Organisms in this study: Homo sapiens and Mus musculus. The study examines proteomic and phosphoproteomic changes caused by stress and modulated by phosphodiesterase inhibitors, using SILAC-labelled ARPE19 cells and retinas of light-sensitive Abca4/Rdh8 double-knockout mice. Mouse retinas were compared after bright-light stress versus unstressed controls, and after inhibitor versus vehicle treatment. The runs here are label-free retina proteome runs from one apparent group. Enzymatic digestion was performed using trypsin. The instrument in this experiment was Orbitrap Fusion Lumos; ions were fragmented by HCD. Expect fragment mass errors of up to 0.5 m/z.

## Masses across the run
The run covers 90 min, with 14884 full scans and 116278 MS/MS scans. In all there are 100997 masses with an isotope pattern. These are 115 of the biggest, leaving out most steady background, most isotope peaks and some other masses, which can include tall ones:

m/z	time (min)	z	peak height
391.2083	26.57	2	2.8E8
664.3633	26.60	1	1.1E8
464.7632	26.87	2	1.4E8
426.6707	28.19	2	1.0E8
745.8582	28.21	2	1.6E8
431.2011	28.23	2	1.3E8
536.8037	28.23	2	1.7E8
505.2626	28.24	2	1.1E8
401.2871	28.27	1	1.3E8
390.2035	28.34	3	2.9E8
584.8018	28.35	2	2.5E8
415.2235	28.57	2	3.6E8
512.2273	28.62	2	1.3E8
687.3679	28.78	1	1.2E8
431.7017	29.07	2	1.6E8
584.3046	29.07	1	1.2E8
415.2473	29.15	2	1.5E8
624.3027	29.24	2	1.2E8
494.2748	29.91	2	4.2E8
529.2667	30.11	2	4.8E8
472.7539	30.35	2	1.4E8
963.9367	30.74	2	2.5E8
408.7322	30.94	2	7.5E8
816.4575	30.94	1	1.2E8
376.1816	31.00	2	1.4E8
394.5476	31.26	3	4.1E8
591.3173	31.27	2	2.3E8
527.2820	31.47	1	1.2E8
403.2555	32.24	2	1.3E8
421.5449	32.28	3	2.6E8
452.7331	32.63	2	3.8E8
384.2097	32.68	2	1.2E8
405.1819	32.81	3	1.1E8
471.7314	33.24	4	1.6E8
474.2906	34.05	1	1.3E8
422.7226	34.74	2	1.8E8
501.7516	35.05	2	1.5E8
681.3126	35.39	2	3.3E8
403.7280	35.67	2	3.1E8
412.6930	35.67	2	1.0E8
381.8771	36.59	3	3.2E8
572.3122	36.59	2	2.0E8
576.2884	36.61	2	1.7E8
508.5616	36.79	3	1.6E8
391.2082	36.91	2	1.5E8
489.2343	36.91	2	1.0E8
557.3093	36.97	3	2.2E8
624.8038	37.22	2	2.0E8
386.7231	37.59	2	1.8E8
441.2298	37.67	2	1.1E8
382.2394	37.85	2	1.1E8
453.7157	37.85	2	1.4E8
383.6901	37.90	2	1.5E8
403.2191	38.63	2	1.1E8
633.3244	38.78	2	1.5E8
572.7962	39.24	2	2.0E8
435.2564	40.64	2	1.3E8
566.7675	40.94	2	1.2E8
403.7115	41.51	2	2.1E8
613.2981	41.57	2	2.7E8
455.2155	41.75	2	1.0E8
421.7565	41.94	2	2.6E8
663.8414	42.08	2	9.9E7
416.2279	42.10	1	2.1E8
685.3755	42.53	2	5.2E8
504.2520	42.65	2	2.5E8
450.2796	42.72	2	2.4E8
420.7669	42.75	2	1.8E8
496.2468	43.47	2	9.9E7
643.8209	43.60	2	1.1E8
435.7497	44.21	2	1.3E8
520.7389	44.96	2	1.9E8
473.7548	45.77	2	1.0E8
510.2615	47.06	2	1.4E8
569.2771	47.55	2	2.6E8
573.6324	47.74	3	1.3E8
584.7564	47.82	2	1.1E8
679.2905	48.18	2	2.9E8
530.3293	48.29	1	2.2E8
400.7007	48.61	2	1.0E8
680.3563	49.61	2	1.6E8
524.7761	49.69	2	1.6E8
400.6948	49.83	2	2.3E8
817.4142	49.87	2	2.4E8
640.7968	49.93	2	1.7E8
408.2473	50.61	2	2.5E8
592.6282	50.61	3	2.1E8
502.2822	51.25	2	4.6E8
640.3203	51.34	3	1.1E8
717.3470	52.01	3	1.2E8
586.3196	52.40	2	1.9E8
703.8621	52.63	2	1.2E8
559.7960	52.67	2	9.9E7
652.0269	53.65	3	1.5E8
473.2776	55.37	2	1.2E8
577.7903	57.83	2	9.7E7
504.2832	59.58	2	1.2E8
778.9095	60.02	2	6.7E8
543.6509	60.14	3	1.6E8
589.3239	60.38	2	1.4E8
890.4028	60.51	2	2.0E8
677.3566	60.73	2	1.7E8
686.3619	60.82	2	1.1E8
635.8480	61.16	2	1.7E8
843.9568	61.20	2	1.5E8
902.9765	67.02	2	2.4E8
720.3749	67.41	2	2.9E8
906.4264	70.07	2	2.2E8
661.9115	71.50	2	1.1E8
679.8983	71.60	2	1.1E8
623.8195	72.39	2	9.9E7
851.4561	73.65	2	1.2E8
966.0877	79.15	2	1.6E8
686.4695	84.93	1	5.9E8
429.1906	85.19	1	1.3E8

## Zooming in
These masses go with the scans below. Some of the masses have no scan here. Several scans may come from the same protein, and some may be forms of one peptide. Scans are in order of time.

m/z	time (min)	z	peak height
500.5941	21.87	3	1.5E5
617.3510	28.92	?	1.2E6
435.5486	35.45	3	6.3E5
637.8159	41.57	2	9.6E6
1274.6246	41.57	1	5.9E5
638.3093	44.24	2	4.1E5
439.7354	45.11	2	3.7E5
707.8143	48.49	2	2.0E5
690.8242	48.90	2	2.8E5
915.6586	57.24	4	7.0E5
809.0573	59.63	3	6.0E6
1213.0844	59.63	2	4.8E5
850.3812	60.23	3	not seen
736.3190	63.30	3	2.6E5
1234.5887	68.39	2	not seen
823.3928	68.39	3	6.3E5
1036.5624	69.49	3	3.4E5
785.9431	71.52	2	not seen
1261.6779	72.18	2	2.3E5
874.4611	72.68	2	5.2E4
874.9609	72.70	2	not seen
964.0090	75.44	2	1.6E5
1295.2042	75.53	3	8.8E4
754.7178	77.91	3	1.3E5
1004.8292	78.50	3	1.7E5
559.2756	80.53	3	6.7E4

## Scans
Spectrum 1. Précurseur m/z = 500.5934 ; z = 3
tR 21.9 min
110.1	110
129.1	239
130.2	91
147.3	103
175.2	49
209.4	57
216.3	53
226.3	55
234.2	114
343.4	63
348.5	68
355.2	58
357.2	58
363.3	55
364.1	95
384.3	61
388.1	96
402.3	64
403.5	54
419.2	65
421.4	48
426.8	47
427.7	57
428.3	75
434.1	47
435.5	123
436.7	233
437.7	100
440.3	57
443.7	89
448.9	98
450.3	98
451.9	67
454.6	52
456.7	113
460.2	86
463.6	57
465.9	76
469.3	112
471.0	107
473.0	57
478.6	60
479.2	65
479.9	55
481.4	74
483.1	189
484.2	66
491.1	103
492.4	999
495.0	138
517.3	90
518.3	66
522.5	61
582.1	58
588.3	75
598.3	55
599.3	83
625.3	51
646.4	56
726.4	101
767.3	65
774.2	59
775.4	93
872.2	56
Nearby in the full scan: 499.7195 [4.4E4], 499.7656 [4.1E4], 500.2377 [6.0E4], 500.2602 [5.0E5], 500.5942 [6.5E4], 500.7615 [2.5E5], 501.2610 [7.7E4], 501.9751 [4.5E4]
Fragment annotation:
immonium H: 110.1
y1+: 175.2
y6++: 363.3
b3+ or b6++: 388.1
y7++: 427.7
b8-H2O++ or y8-H2O++: 483.1
y8++ or b8++: 492.4
y4+ or b4+: 517.3
b5+: 646.4
b6+: 775.4
First choice: MKQEEEAHKLTR, 95%

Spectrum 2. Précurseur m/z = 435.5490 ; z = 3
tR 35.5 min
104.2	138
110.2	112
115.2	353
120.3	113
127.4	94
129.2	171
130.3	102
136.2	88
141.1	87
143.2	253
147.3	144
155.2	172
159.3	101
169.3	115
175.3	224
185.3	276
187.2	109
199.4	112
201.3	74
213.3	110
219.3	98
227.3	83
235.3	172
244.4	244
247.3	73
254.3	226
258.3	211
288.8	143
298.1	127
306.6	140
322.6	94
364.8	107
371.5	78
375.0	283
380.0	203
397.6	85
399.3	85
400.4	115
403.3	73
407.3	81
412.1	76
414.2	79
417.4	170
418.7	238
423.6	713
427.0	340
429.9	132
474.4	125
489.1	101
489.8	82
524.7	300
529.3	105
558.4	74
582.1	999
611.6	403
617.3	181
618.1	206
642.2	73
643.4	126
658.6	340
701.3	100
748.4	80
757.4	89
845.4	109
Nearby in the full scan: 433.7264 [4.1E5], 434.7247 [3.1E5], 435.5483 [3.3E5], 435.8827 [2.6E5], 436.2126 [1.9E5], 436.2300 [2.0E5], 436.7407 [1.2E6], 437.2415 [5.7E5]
Fragment annotation:
immonium M: 104.2
immonium H: 110.2
a2+: 115.2
b2+: 143.2
immonium W: 159.3
y1+: 175.3
b3+: 258.3
y4++: 306.6
y5++: 375.0
y10+++: 412.1
y6++: 423.6
parent-H2O+++: 429.9
y3+: 474.4
y7++: 489.1
y8++: 524.7
y9++: 582.1
y4+: 611.6
y5+: 748.4
y6+: 845.4
First choice: AADAMPHHWIR, 99%

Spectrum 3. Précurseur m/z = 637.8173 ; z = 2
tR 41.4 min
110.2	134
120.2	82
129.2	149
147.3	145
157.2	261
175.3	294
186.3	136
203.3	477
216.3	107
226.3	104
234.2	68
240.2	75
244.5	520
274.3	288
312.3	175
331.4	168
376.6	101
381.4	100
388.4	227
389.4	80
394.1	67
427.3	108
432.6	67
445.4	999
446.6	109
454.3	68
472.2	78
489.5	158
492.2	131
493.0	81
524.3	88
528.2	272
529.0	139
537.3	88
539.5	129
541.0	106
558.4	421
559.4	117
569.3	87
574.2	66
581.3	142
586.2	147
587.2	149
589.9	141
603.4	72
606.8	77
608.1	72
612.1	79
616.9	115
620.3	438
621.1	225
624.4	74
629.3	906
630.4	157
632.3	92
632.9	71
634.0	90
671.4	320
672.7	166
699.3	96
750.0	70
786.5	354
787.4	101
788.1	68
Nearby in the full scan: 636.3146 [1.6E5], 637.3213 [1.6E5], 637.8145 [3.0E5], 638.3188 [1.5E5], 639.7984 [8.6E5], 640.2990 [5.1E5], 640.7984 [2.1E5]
Fragment annotation:
y1-H2O+: 129.2
y1+: 147.3
a2+: 175.3
b2+: 203.3
y2-H2O+: 226.3
y2+: 244.5
b3+: 274.3
y3+: 331.4
y4+ or b4+: 388.4
y8++: 394.1
y5+: 445.4
y5+ 13C: 446.6
b5-NH3+: 472.2
b5+: 489.5
y6+: 558.4
y6+ 13C: 559.4
parent-H2O++: 629.3
y7+: 671.4
y8+: 786.5
y8+ 13C: 787.4
First choice: SDANTDLIGGSPK, 99%

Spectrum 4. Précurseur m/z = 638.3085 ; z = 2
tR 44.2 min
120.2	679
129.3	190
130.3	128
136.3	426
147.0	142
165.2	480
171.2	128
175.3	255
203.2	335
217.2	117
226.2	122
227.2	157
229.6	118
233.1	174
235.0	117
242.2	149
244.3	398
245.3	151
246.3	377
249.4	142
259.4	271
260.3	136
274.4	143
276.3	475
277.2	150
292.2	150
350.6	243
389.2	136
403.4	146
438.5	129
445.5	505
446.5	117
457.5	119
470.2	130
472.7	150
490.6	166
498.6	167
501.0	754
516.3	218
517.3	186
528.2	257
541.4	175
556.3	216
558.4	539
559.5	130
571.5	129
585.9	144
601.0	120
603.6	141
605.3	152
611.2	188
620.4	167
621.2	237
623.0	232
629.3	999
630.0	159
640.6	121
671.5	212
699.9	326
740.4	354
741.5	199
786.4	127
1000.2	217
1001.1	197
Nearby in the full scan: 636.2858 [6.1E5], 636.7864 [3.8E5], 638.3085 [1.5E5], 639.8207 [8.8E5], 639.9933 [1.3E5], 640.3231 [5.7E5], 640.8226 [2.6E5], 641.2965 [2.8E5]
Compared with scan 3, this peptide measures about 0.98 Da heavier. Shared peaks include that scan's b2+, y2+, y5+, y6+, y7+ and y8+.
Fragment annotation:
b2+: 203.2
y2-H2O+: 226.2
y2-NH3+: 227.2
y2+: 244.3
a3+: 246.3
b4+: 389.2
y5+: 445.5
y5+ 13C: 446.5
y6-NH3+: 541.4
y6+: 558.4
y6+ 13C: 559.5
b6+: 605.3
parent-H2O++: 629.3
y7+: 671.5
y8+: 786.4
First choice: SDAN(deam)TDLIGGSPK, 98%

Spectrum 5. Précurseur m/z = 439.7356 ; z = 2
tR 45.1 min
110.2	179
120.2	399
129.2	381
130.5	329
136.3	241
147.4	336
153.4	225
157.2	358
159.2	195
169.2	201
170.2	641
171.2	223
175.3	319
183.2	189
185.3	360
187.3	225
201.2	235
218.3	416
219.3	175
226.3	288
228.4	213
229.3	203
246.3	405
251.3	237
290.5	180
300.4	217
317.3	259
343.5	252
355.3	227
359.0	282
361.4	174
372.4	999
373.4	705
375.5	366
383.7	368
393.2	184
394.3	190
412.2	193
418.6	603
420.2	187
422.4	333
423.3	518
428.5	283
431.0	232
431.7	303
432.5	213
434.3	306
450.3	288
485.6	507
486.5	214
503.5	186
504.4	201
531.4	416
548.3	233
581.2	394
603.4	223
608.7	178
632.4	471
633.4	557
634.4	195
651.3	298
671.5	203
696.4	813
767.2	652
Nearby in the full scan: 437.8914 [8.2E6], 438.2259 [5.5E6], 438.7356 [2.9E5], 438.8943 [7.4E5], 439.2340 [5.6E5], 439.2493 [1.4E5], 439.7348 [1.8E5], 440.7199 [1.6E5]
Fragment annotation:
immonium F: 120.2
y1+: 147.4
b2-H2O+: 153.4
b3+ or y2-H2O+: 228.4
y2+: 246.3
y3+ or b4+: 375.5
parent-H2O++: 431.0
y4+ or b5+: 504.4
b6+: 633.4
b6+ 13C: 634.4
y5+: 651.3
First choice: IGGFEEVK, 85%; alternatively NMFLPQK isolated at M+1, 5%
More than one sequence is compatible with the scan.

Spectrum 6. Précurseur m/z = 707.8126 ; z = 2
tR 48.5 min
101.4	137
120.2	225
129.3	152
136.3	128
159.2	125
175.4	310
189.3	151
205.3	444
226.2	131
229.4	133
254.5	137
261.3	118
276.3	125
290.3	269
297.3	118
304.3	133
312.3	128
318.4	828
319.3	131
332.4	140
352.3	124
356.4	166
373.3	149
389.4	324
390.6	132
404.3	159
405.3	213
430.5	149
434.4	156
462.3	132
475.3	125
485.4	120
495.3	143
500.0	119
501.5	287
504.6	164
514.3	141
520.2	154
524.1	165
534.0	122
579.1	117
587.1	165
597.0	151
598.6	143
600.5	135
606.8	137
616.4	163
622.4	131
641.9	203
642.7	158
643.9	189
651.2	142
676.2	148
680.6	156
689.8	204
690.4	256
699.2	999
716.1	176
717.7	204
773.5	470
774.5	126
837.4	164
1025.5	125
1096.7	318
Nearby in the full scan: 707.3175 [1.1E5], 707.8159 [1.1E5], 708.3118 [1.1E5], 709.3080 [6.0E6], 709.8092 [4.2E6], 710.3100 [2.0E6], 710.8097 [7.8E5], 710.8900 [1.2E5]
Fragment annotation:
immonium F: 120.2
immonium Y: 136.3
y1+: 175.4
y2+: 304.3
b4+: 332.4
y3+: 405.3
b5+: 495.3
y4+: 504.6
y10++: 622.4
parent-H2O++: 699.2
y7+: 773.5
y7+ 13C: 774.5
First choice: GGGC(cam)YFGPDVTER, 90%

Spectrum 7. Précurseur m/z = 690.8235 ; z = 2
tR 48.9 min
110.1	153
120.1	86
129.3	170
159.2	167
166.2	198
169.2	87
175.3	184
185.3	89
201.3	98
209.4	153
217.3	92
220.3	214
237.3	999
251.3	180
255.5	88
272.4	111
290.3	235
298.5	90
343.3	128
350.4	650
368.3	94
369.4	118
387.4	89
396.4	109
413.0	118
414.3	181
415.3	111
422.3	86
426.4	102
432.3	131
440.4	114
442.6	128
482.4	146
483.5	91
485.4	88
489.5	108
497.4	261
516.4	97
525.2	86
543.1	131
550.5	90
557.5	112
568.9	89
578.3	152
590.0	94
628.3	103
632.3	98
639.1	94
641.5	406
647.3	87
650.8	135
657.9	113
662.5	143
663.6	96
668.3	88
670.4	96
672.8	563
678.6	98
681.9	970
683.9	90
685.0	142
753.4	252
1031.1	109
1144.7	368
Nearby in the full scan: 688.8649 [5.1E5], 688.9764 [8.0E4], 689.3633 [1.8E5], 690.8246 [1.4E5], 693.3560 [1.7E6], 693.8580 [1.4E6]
Fragment annotation:
immonium H: 110.1
immonium F: 120.1
y1+: 175.3
b2+: 237.3
y2+: 290.3
b3+: 350.4
b4+: 497.4
y9++: 516.4
y11++: 641.5
parent-H2O++: 681.9
y7+: 753.4
y10+: 1144.7
First choice: VHLFMAGGYDDR, 99%

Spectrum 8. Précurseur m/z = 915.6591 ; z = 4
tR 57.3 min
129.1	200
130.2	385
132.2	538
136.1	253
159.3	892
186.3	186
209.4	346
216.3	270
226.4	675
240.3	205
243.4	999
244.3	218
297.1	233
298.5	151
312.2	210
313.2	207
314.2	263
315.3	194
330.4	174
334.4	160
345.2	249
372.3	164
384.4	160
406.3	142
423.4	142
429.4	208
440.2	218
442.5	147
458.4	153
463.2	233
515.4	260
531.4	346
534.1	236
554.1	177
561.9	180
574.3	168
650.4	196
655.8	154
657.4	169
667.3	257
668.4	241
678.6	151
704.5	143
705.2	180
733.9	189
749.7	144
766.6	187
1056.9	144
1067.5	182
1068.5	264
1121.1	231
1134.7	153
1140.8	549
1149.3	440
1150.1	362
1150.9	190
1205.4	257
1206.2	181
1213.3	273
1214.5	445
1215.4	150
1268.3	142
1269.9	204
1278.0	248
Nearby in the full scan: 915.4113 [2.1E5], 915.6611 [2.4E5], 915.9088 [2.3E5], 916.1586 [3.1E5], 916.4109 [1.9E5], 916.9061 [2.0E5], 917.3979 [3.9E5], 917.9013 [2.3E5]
Fragment annotation:
immonium Y: 136.1
immonium W: 159.3
b2+: 243.4
b3-H2O+: 312.2
b3+: 330.4
y2+: 345.2
b4+: 458.4
b5+: 515.4
y4+: 531.4
y5-H2O+ or a6+: 650.4
y5+: 668.4
y25+++: 1068.5
y17++: 1121.1
y18-H2O++: 1140.8
y18++: 1149.3
y20++: 1278.0
First choice: NQSQGYNQWQQGQFWGQKPWSQHYHQ(deam)GYY, 35%; alternatively NQSQGYNQWQQGQFWGQKPWSQ(deam)HYHQGYY, 30%; alternatively NQSQGYNQWQQGQFWGQKPWSQHYHQGYY isolated at M+1, 20%

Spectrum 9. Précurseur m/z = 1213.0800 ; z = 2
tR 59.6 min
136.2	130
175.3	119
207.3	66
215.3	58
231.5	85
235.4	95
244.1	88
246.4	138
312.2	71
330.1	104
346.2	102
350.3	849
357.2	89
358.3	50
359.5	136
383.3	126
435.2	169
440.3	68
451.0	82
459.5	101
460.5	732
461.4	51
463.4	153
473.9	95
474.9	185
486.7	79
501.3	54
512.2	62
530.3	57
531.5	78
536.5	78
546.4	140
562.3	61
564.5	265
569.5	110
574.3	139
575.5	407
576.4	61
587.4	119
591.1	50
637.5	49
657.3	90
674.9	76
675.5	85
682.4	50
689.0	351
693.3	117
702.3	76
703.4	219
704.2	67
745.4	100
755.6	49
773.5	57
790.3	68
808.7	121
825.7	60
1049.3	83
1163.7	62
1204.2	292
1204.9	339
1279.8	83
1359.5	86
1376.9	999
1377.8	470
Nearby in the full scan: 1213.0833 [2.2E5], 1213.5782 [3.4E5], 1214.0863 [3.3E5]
Fragment annotation:
y1+: 175.3
a2+: 207.3
b2+: 235.4
y2+: 246.4
b3+: 350.3
y3+: 359.5
y4+: 460.5
y4+ 13C: 461.4
b4+: 463.4
a5+: 536.5
b5-H2O+: 546.4
b5+: 564.5
y5+: 575.5
y5+ 13C: 576.4
b6-H2O+: 675.5
y12++: 689.0
b7+: 808.7
parent-H2O++: 1204.2
y11+: 1279.8
y12+: 1376.9
y12+ 13C: 1377.8
First choice: YADLTEDQLPSC(cam)ESLKDTIAR, 99%

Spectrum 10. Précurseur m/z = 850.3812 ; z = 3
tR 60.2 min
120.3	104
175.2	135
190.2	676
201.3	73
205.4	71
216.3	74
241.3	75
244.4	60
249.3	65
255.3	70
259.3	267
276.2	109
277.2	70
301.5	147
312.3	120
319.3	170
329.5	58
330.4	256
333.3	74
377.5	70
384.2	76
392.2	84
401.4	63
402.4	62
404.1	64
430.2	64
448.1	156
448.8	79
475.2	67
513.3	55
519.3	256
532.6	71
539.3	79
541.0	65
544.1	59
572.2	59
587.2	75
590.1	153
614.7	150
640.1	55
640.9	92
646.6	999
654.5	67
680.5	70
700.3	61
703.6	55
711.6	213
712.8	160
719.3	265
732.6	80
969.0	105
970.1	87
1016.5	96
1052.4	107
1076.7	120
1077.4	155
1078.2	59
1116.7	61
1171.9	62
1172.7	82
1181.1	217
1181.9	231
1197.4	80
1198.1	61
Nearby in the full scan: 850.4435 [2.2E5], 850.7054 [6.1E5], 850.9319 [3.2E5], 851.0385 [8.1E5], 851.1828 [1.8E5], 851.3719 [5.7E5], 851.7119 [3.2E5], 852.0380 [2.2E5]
Fragment annotation:
y4-H2O+: 384.2
y9++: 448.8
y10++: 513.3
y5+: 539.3
b5-NH3+: 572.2
y18+++: 654.5
y7+: 711.6
y11+: 1172.7
First choice: MEEAKSQSLEEDFEGQATHTGPK, 90%

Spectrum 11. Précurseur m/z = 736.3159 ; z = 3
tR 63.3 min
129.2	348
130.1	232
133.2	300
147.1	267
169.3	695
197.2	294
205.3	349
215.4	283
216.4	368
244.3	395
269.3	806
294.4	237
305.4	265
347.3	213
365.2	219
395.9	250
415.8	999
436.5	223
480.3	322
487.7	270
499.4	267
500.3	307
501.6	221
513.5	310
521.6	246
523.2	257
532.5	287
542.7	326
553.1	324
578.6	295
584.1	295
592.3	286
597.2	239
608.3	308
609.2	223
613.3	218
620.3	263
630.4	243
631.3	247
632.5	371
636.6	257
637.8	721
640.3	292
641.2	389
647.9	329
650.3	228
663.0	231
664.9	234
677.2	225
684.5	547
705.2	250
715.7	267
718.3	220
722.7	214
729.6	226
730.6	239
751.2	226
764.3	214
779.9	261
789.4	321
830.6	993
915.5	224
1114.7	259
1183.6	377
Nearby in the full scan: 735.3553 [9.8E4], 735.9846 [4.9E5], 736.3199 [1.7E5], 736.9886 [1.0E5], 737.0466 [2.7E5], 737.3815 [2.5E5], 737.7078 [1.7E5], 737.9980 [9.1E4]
Fragment annotation:
y1-H2O+: 129.2
y1+: 147.1
y2+: 294.4
y5++: 305.4
y3-H2O+: 347.3
y3+: 365.2
y4+: 480.3
y5-NH3+: 592.3
b6-NH3+: 613.3
b6+: 630.4
y11++: 637.8
y6-H2O+: 705.2
parent-H2O+++: 730.6
y14++: 789.4
b9-H2O+: 915.5
First choice: GMSQLITMAC(cam)GSC(cam)SNEN(deam)AFK, 80%; alternatively GMSQLITMAC(cam)GSC(cam)SN(deam)ENAFK, 5%
The doubt is over which residue is modified.

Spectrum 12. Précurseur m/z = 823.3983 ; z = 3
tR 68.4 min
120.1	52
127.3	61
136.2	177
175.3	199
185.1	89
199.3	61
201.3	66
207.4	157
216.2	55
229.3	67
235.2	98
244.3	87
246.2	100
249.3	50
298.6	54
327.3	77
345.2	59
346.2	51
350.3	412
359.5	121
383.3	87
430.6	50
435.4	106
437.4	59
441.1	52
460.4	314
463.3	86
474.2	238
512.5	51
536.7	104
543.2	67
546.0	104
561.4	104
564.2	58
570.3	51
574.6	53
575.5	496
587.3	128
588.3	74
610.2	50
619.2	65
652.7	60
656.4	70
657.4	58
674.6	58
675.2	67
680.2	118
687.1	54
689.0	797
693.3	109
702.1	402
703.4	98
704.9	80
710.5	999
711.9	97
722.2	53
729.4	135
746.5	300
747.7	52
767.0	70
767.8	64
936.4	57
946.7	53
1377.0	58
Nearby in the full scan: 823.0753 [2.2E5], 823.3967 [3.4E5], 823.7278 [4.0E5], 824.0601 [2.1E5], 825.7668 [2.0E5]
Against scan 9, the neutral mass is about 43.03 Da heavier. Shared peaks include that scan's b3+, b4+, b5+, y1+, y2+, y3+, y4+ and y5+. Shifted by that mass, divided by the ion's charge: scan 9's y12++ to 710.5.
Fragment annotation:
immonium Y: 136.2
y1+: 175.3
y2-NH3+: 229.3
b2+: 235.2
y2+: 246.2
b3+: 350.3
y3+: 359.5
y7++: 430.6
a4+: 435.4
y4+: 460.4
b4+: 463.3
y12+++ or y8++: 474.2
b5+: 564.2
y5+: 575.5
b6+: 693.3
y12++: 710.5
y6+: 746.5
y13++: 767.0
b8+: 936.4
y8+: 946.7
First choice: YADLTEDQLPSC(cam)ESLK(carb)DTIAR, 90%

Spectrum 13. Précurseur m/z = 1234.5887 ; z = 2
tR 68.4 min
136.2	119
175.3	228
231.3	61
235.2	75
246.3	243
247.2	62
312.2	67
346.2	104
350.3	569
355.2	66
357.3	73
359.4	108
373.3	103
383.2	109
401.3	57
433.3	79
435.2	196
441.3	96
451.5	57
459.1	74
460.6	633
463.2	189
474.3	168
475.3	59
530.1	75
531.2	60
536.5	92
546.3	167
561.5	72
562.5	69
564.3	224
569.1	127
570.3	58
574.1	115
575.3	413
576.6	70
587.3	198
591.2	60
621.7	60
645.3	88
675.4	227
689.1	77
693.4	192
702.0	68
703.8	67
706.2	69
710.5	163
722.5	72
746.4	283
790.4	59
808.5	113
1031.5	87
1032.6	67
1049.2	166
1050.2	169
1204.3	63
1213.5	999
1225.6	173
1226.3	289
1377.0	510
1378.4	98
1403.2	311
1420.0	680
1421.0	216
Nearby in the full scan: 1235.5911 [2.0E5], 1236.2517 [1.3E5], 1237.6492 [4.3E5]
Same neutral mass as scan 12, at another charge and at about the same time. Shared peaks include that scan's b6+, y1+, y2+, y3+, y4+, y5+, y6+ and y12++.
Fragment annotation:
y1+: 175.3
b2+: 235.2
y2+: 246.3
b3+: 350.3
y3+: 359.4
a4+: 435.2
y4+: 460.6
b4+: 463.2
b5-H2O+: 546.3
b5+: 564.3
y5+: 575.3
b6-H2O+: 675.4
b6+: 693.4
y12++: 710.5
y6+: 746.4
b7-H2O+: 790.4
b7+: 808.5
b9-H2O+: 1031.5
parent-H2O++: 1225.6
y12+: 1420.0
y12+ 13C: 1421.0
First choice: YADLTEDQLPSC(cam)ESLK(carb)DTIAR, 90%

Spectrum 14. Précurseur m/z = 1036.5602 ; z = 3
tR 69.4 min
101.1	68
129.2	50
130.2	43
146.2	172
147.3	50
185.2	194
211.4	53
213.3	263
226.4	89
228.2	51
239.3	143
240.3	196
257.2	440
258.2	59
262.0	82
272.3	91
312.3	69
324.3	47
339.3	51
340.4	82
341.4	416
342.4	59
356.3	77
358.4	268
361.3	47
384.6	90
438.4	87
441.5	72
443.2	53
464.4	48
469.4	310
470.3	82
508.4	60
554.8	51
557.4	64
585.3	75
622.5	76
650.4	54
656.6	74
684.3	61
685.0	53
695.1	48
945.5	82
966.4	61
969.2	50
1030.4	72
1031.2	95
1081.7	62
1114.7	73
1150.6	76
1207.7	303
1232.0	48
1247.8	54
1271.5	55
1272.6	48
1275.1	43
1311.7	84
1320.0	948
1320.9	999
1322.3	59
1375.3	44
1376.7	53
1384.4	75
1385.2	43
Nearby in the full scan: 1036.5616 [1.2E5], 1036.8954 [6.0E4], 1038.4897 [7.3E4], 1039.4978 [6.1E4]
Fragment annotation:
y1-H2O+: 129.2
a2+: 185.2
b2+: 213.3
y2+: 262.0
b3-NH3+: 324.3
b3+: 341.4
y3+: 361.3
b4+: 469.4
b4+ 13C: 470.3
y4+: 508.4
y5+: 622.5
y8+: 945.5
b18++: 969.2
y22++: 1207.7
y24-H2O++ or y24-NH3++: 1311.7
y24++: 1320.0
y25++: 1384.4
First choice: LVQQPQNASTFIN(deam)RPALGILPPENFVDK, 45%; alternatively LVQQPQN(deam)ASTFINRPALGILPPENFVDK, 35%
The doubt is over which residue is modified.

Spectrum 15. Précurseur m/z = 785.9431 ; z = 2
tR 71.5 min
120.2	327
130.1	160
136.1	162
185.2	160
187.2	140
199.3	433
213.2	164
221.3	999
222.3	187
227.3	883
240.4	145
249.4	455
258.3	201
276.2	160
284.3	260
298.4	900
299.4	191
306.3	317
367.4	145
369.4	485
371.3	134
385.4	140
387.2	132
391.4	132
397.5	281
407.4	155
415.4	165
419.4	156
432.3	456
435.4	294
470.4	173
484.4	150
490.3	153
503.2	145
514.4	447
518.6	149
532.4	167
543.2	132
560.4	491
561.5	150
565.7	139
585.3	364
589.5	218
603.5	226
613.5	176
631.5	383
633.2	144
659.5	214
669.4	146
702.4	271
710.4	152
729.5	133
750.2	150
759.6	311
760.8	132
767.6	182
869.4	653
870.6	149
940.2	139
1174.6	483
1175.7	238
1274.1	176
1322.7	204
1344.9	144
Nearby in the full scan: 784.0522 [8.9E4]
Fragment annotation:
immonium F: 120.2
a2+: 199.3
b2+: 227.3
b3+: 298.4
a4+: 369.4
b4+: 397.5
y3+: 432.3
y7++: 435.4
b5+: 484.4
y4+: 560.4
y4+ 13C: 561.5
a6+: 603.5
b6-H2O+: 613.5
b6+: 631.5
y5+: 659.5
b7+: 702.4
y13++: 729.5
y7+: 869.4
y7+ 13C: 870.6
y10+: 1174.6
y10+ 13C: 1175.7
y12+: 1344.9
First choice: ILAVSFAPLVQPC(cam)R, 99%

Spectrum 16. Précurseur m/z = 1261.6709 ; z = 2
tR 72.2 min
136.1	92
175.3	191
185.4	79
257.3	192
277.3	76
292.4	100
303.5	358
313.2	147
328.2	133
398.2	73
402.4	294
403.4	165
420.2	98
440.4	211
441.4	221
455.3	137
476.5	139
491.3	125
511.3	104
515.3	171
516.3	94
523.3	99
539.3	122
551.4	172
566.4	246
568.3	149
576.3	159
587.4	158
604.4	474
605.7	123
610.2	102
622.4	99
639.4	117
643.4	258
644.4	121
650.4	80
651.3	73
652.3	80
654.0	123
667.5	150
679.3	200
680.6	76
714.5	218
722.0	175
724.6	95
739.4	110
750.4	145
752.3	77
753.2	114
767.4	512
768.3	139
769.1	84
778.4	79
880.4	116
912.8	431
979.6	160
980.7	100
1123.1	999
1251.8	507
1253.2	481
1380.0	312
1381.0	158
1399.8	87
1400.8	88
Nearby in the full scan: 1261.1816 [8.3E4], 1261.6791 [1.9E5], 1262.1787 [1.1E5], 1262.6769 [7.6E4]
Fragment annotation:
immonium Y: 136.1
y1+: 175.3
b2+: 185.4
y2+: 303.5
b3+: 313.2
y3+: 402.4
b4+: 441.4
y4+: 515.3
a5+: 576.3
b5-NH3+: 587.4
b5+: 604.4
y5+: 643.4
y5+ 13C: 644.4
y6+: 714.5
a6+: 739.4
b6-NH3+: 750.4
b6+: 767.4
b6+ 13C: 768.3
b7+: 880.4
y8+: 912.8
b8+: 979.6
b8+ 13C: 980.7
y10+: 1123.1
y11+: 1251.8
y12+: 1380.0
y12+ 13C: 1381.0
b11+: 1399.8
b11+ 13C: 1400.8
First choice: LAQQYYLVYQEPIPTAQLVQR isolated at M+1, 45%; alternatively LAQQYYLVYQ(deam)EPIPTAQLVQR, 40%
Deamidation and a 13C precursor both add about 1 Da.

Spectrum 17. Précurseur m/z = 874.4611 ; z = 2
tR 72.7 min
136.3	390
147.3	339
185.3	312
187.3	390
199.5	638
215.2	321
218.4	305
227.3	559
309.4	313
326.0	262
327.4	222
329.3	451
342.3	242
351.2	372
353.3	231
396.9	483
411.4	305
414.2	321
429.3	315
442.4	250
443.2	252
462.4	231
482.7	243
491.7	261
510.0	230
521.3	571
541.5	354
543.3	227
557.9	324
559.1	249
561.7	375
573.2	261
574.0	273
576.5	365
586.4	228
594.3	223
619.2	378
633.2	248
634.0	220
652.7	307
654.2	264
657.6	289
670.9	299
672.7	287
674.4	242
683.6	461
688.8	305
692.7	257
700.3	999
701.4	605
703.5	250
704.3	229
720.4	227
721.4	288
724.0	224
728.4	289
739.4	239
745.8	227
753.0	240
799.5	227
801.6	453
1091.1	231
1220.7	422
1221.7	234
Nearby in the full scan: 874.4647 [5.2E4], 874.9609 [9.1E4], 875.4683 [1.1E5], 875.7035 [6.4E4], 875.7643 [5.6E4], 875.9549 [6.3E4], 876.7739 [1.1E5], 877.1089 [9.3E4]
Fragment annotation:
y1+: 147.3
y2+: 218.4
b2+: 227.3
b3+: 342.3
b4-H2O+: 411.4
b4+: 429.3
y4-H2O+: 442.4
y10+: 1220.7
y10+ 13C: 1221.7
First choice: LLDSVEQDFQLEIAK, 99%

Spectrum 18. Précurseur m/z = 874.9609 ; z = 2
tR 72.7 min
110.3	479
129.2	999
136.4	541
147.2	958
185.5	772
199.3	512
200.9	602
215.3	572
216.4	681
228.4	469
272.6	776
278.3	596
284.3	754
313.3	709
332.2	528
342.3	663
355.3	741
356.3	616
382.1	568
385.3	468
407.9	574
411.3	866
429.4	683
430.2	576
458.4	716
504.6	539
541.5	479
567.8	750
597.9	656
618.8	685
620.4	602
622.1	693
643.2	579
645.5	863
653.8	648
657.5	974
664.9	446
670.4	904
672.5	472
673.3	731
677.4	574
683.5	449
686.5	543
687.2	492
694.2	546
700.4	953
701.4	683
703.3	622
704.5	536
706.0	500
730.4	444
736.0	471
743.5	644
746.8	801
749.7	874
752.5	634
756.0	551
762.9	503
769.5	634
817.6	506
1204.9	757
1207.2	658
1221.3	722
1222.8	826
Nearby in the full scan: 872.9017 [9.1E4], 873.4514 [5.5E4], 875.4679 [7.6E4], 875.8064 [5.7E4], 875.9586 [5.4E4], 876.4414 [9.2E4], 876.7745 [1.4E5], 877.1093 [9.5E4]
Fragment annotation: no ion series assigned
First choice: none found

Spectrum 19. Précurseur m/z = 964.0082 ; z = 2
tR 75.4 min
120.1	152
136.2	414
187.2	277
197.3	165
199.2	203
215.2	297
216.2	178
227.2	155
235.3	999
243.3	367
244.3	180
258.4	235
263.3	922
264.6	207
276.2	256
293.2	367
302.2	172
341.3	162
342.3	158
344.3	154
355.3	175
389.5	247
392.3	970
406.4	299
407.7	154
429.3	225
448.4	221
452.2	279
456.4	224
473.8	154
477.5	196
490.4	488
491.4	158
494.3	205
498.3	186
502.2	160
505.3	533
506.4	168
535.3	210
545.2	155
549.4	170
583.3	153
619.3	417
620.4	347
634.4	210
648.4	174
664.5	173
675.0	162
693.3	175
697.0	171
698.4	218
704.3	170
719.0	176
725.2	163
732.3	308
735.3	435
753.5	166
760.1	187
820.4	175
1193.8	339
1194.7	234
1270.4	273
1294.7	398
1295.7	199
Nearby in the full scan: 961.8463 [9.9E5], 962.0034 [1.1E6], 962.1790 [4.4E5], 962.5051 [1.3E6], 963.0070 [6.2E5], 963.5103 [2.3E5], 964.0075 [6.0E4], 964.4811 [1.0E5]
Fragment annotation:
immonium F: 120.1
immonium Y: 136.2
a2+: 235.3
b2+: 263.3
y2+: 276.2
y3+: 389.5
b3+: 392.3
a4+: 477.5
y4+: 490.4
y4+ 13C: 491.4
b4+: 505.3
b4+ 13C: 506.4
y5+: 619.3
b5+: 634.4
y6+: 732.3
b6+: 735.3
First choice: VYELETGKQFLETIEK, 99%

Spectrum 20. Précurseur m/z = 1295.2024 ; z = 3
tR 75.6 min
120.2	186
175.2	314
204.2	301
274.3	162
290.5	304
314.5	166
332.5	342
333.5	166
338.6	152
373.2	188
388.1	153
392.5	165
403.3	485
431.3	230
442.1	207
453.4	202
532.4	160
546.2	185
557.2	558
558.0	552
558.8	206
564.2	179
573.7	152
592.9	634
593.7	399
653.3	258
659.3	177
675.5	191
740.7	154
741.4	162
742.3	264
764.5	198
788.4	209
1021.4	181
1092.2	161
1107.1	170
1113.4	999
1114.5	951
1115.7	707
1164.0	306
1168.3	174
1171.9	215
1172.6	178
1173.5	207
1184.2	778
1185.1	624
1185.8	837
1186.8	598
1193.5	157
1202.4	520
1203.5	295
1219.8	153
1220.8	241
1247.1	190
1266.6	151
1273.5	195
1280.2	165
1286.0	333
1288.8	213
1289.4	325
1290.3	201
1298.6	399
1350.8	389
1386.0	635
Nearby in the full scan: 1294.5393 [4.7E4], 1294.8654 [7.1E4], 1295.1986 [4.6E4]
Fragment annotation:
immonium F: 120.2
y1+: 175.2
y2+: 290.5
b4-H2O+: 373.2
y3+: 453.4
y8++: 557.2
y9++: 592.9
b6+: 653.3
b12++: 740.7
y5+: 741.4
b7-NH3+: 764.5
b19++: 1092.2
y8+: 1113.4
b20++: 1171.9
b10-NH3+: 1173.5
y20++: 1202.4
b21-H2O++: 1219.8
y21++: 1266.6
parent-H2O+++: 1288.8
b11+: 1350.8
First choice: TSDSFDKFDFC(cam)EPSFVTGN(deam)C(cam)LEIAPDC(cam)C(cam)QYDR isolated at M+2, 55%; alternatively TSDSFDKFDFC(cam)EPSFVTGNC(cam)LEIAPDC(cam)C(cam)Q(deam)YDR isolated at M+2, 25%; alternatively TSDSFDKFDFC(cam)EPSFVTGNC(cam)LEIAPDC(cam)C(cam)QYDR isolated at M+3, 10%
Deamidation and a 13C precursor both add about 1 Da.

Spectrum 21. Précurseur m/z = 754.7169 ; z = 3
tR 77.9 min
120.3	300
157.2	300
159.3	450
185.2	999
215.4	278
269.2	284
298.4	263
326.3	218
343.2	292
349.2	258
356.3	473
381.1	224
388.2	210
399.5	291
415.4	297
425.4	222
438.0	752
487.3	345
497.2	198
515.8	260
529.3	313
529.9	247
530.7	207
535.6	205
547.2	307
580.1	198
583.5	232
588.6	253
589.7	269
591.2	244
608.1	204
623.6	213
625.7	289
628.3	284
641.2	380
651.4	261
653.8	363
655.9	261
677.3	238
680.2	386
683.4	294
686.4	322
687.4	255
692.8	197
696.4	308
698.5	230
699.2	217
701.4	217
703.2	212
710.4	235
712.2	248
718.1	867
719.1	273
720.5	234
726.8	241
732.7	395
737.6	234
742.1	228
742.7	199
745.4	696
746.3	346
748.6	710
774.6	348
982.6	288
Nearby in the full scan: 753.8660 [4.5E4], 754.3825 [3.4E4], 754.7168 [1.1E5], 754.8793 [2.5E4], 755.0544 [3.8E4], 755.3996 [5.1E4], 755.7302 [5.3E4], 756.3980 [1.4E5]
Fragment annotation:
immonium F: 120.3
a2+: 157.2
immonium W: 159.3
b2+: 185.2
y3+: 349.2
y7++: 438.0
y8++: 487.3
y9++: 515.8
y10++: 589.7
y11++: 653.8
b6-H2O+: 696.4
y12++: 718.1
parent-H2O+++: 748.6
y13++: 774.6
y16++: 982.6
First choice: LALTEWLQEFGVPHQYSSR isolated at M+1, 90%

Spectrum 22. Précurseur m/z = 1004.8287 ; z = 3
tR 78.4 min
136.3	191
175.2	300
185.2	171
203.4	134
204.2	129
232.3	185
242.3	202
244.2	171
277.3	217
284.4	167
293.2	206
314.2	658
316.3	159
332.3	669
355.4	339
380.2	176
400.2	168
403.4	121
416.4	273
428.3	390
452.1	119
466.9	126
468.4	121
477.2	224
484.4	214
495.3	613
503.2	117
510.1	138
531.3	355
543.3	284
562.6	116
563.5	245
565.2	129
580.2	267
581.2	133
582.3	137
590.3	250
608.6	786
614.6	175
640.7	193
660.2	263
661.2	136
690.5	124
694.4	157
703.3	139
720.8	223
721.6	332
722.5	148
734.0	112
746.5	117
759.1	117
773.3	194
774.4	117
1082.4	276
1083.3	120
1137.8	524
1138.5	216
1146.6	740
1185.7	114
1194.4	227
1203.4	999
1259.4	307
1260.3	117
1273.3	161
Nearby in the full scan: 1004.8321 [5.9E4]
Fragment annotation:
immonium Y: 136.3
y1+: 175.2
b2-H2O+: 185.2
b3-H2O+: 314.2
b3+: 332.3
y3+: 416.4
b4-H2O+: 477.2
b4+: 495.3
y4+: 531.3
b5-H2O+: 590.3
b5+: 608.6
y11++: 690.5
b6+: 721.6
b6+ 13C: 722.5
y12++: 734.0
y19-H2O++: 1137.8
y19++: 1146.6
y20++: 1203.4
First choice: DSEYLLQEN(deam)EPNLSLDQHLLEDLQR, 30%; alternatively DSEYLLQENEPN(deam)LSLDQHLLEDLQR, 25%; alternatively DSEYLLQENEPNLSLDQHLLEDLQR isolated at M+1, 25%; alternatively DSEYLLQ(deam)ENEPNLSLDQHLLEDLQR, 5%

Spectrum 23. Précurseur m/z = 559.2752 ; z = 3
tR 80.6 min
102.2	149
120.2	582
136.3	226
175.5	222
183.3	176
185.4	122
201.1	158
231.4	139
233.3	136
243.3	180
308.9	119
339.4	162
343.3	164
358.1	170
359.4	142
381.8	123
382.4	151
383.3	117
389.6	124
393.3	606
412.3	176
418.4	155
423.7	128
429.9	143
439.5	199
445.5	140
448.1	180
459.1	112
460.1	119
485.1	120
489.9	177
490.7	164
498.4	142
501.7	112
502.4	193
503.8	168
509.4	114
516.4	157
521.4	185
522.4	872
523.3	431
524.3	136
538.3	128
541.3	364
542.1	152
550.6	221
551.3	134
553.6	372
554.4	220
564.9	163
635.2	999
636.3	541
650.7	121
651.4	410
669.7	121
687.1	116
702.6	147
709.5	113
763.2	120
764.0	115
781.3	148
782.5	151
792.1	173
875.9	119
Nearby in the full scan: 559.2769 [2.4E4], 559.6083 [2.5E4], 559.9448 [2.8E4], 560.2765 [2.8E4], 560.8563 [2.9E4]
Fragment annotation:
immonium F: 120.2
y3+: 393.3
b9++: 521.4
y4+: 522.4
b5+: 538.3
parent-H2O+++: 553.6
b6+: 651.4
y13++: 781.3
y6+: 782.5
First choice: DGHIDINEFLEAFR, 99%

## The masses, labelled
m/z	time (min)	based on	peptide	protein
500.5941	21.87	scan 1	MKQEEEAHKLTR	Rd3
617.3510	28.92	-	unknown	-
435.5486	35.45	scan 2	AADAMPHHWIR	Dgke
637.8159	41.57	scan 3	SDANTDLIGGSPK	Slc16a1
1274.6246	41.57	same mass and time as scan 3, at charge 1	SDANTDLIGGSPK	Slc16a1
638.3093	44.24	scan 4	SDAN(deam)TDLIGGSPK	Slc16a1
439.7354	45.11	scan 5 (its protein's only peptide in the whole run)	IGGFEEVK	Slc5a3 (rests on one peptide)
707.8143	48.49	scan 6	GGGC(cam)YFGPDVTER	Ppef2
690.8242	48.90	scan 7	VHLFMAGGYDDR	Alg2
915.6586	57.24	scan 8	NQSQGYNQWQQGQFWGQKPWSQHYHQ(deam)GYY (modification uncertain)	Hnrnpu
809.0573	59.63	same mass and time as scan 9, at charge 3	YADLTEDQLPSC(cam)ESLKDTIAR	Pgam1
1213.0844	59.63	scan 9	YADLTEDQLPSC(cam)ESLKDTIAR	Pgam1
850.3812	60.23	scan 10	MEEAKSQSLEEDFEGQATHTGPK	PDC
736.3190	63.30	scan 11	GMSQLITMAC(cam)GSC(cam)SNEN(deam)AFK (site uncertain)	Abat
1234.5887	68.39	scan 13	YADLTEDQLPSC(cam)ESLK(carb)DTIAR	Pgam1
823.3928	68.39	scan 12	YADLTEDQLPSC(cam)ESLK(carb)DTIAR	Pgam1
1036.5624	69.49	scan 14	LVQQPQNASTFIN(deam)RPALGILPPENFVDK (only a guess)	Abat, if the peptide is right
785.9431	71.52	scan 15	ILAVSFAPLVQPC(cam)R	Pcmtd2
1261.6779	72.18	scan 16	LAQQYYLVYQEPIPTAQLVQR isolated at M+1 (uncertain)	Psma2
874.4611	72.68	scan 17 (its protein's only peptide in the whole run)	LLDSVEQDFQLEIAK	Twf2 (rests on one peptide)
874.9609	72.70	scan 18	unknown	-
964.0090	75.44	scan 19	VYELETGKQFLETIEK	PDC
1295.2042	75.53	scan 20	TSDSFDKFDFC(cam)EPSFVTGN(deam)C(cam)LEIAPDC(cam)C(cam)QYDR isolated at M+2 (uncertain)	Pcmtd2
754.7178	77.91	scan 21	LALTEWLQEFGVPHQYSSR isolated at M+1	Oga
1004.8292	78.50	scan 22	DSEYLLQEN(deam)EPNLSLDQHLLEDLQR (modification uncertain)	Dhx36
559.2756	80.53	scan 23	DGHIDINEFLEAFR	Ppef2

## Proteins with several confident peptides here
- Scans 6 and 23: 2 peptides of Serine/threonine-protein phosphatase with EF-hands 2 (Ppef2, O35385). These scans cover residues 466-478 and 713-726 of its 757 residues.
- Scans 10 and 19: 2 peptides of Phosducin (PDC, P20941, Homo sapiens). These scans cover residues 1-23 and 114-129 of its 246 residues.
- Scans 15 and 20: 2 peptides of Protein-L-isoaspartate O-methyltransferase domain-containing protein 2 (Pcmtd2, Q8BHD8). These scans cover residues 131-162 and 211-224 of its 359 residues.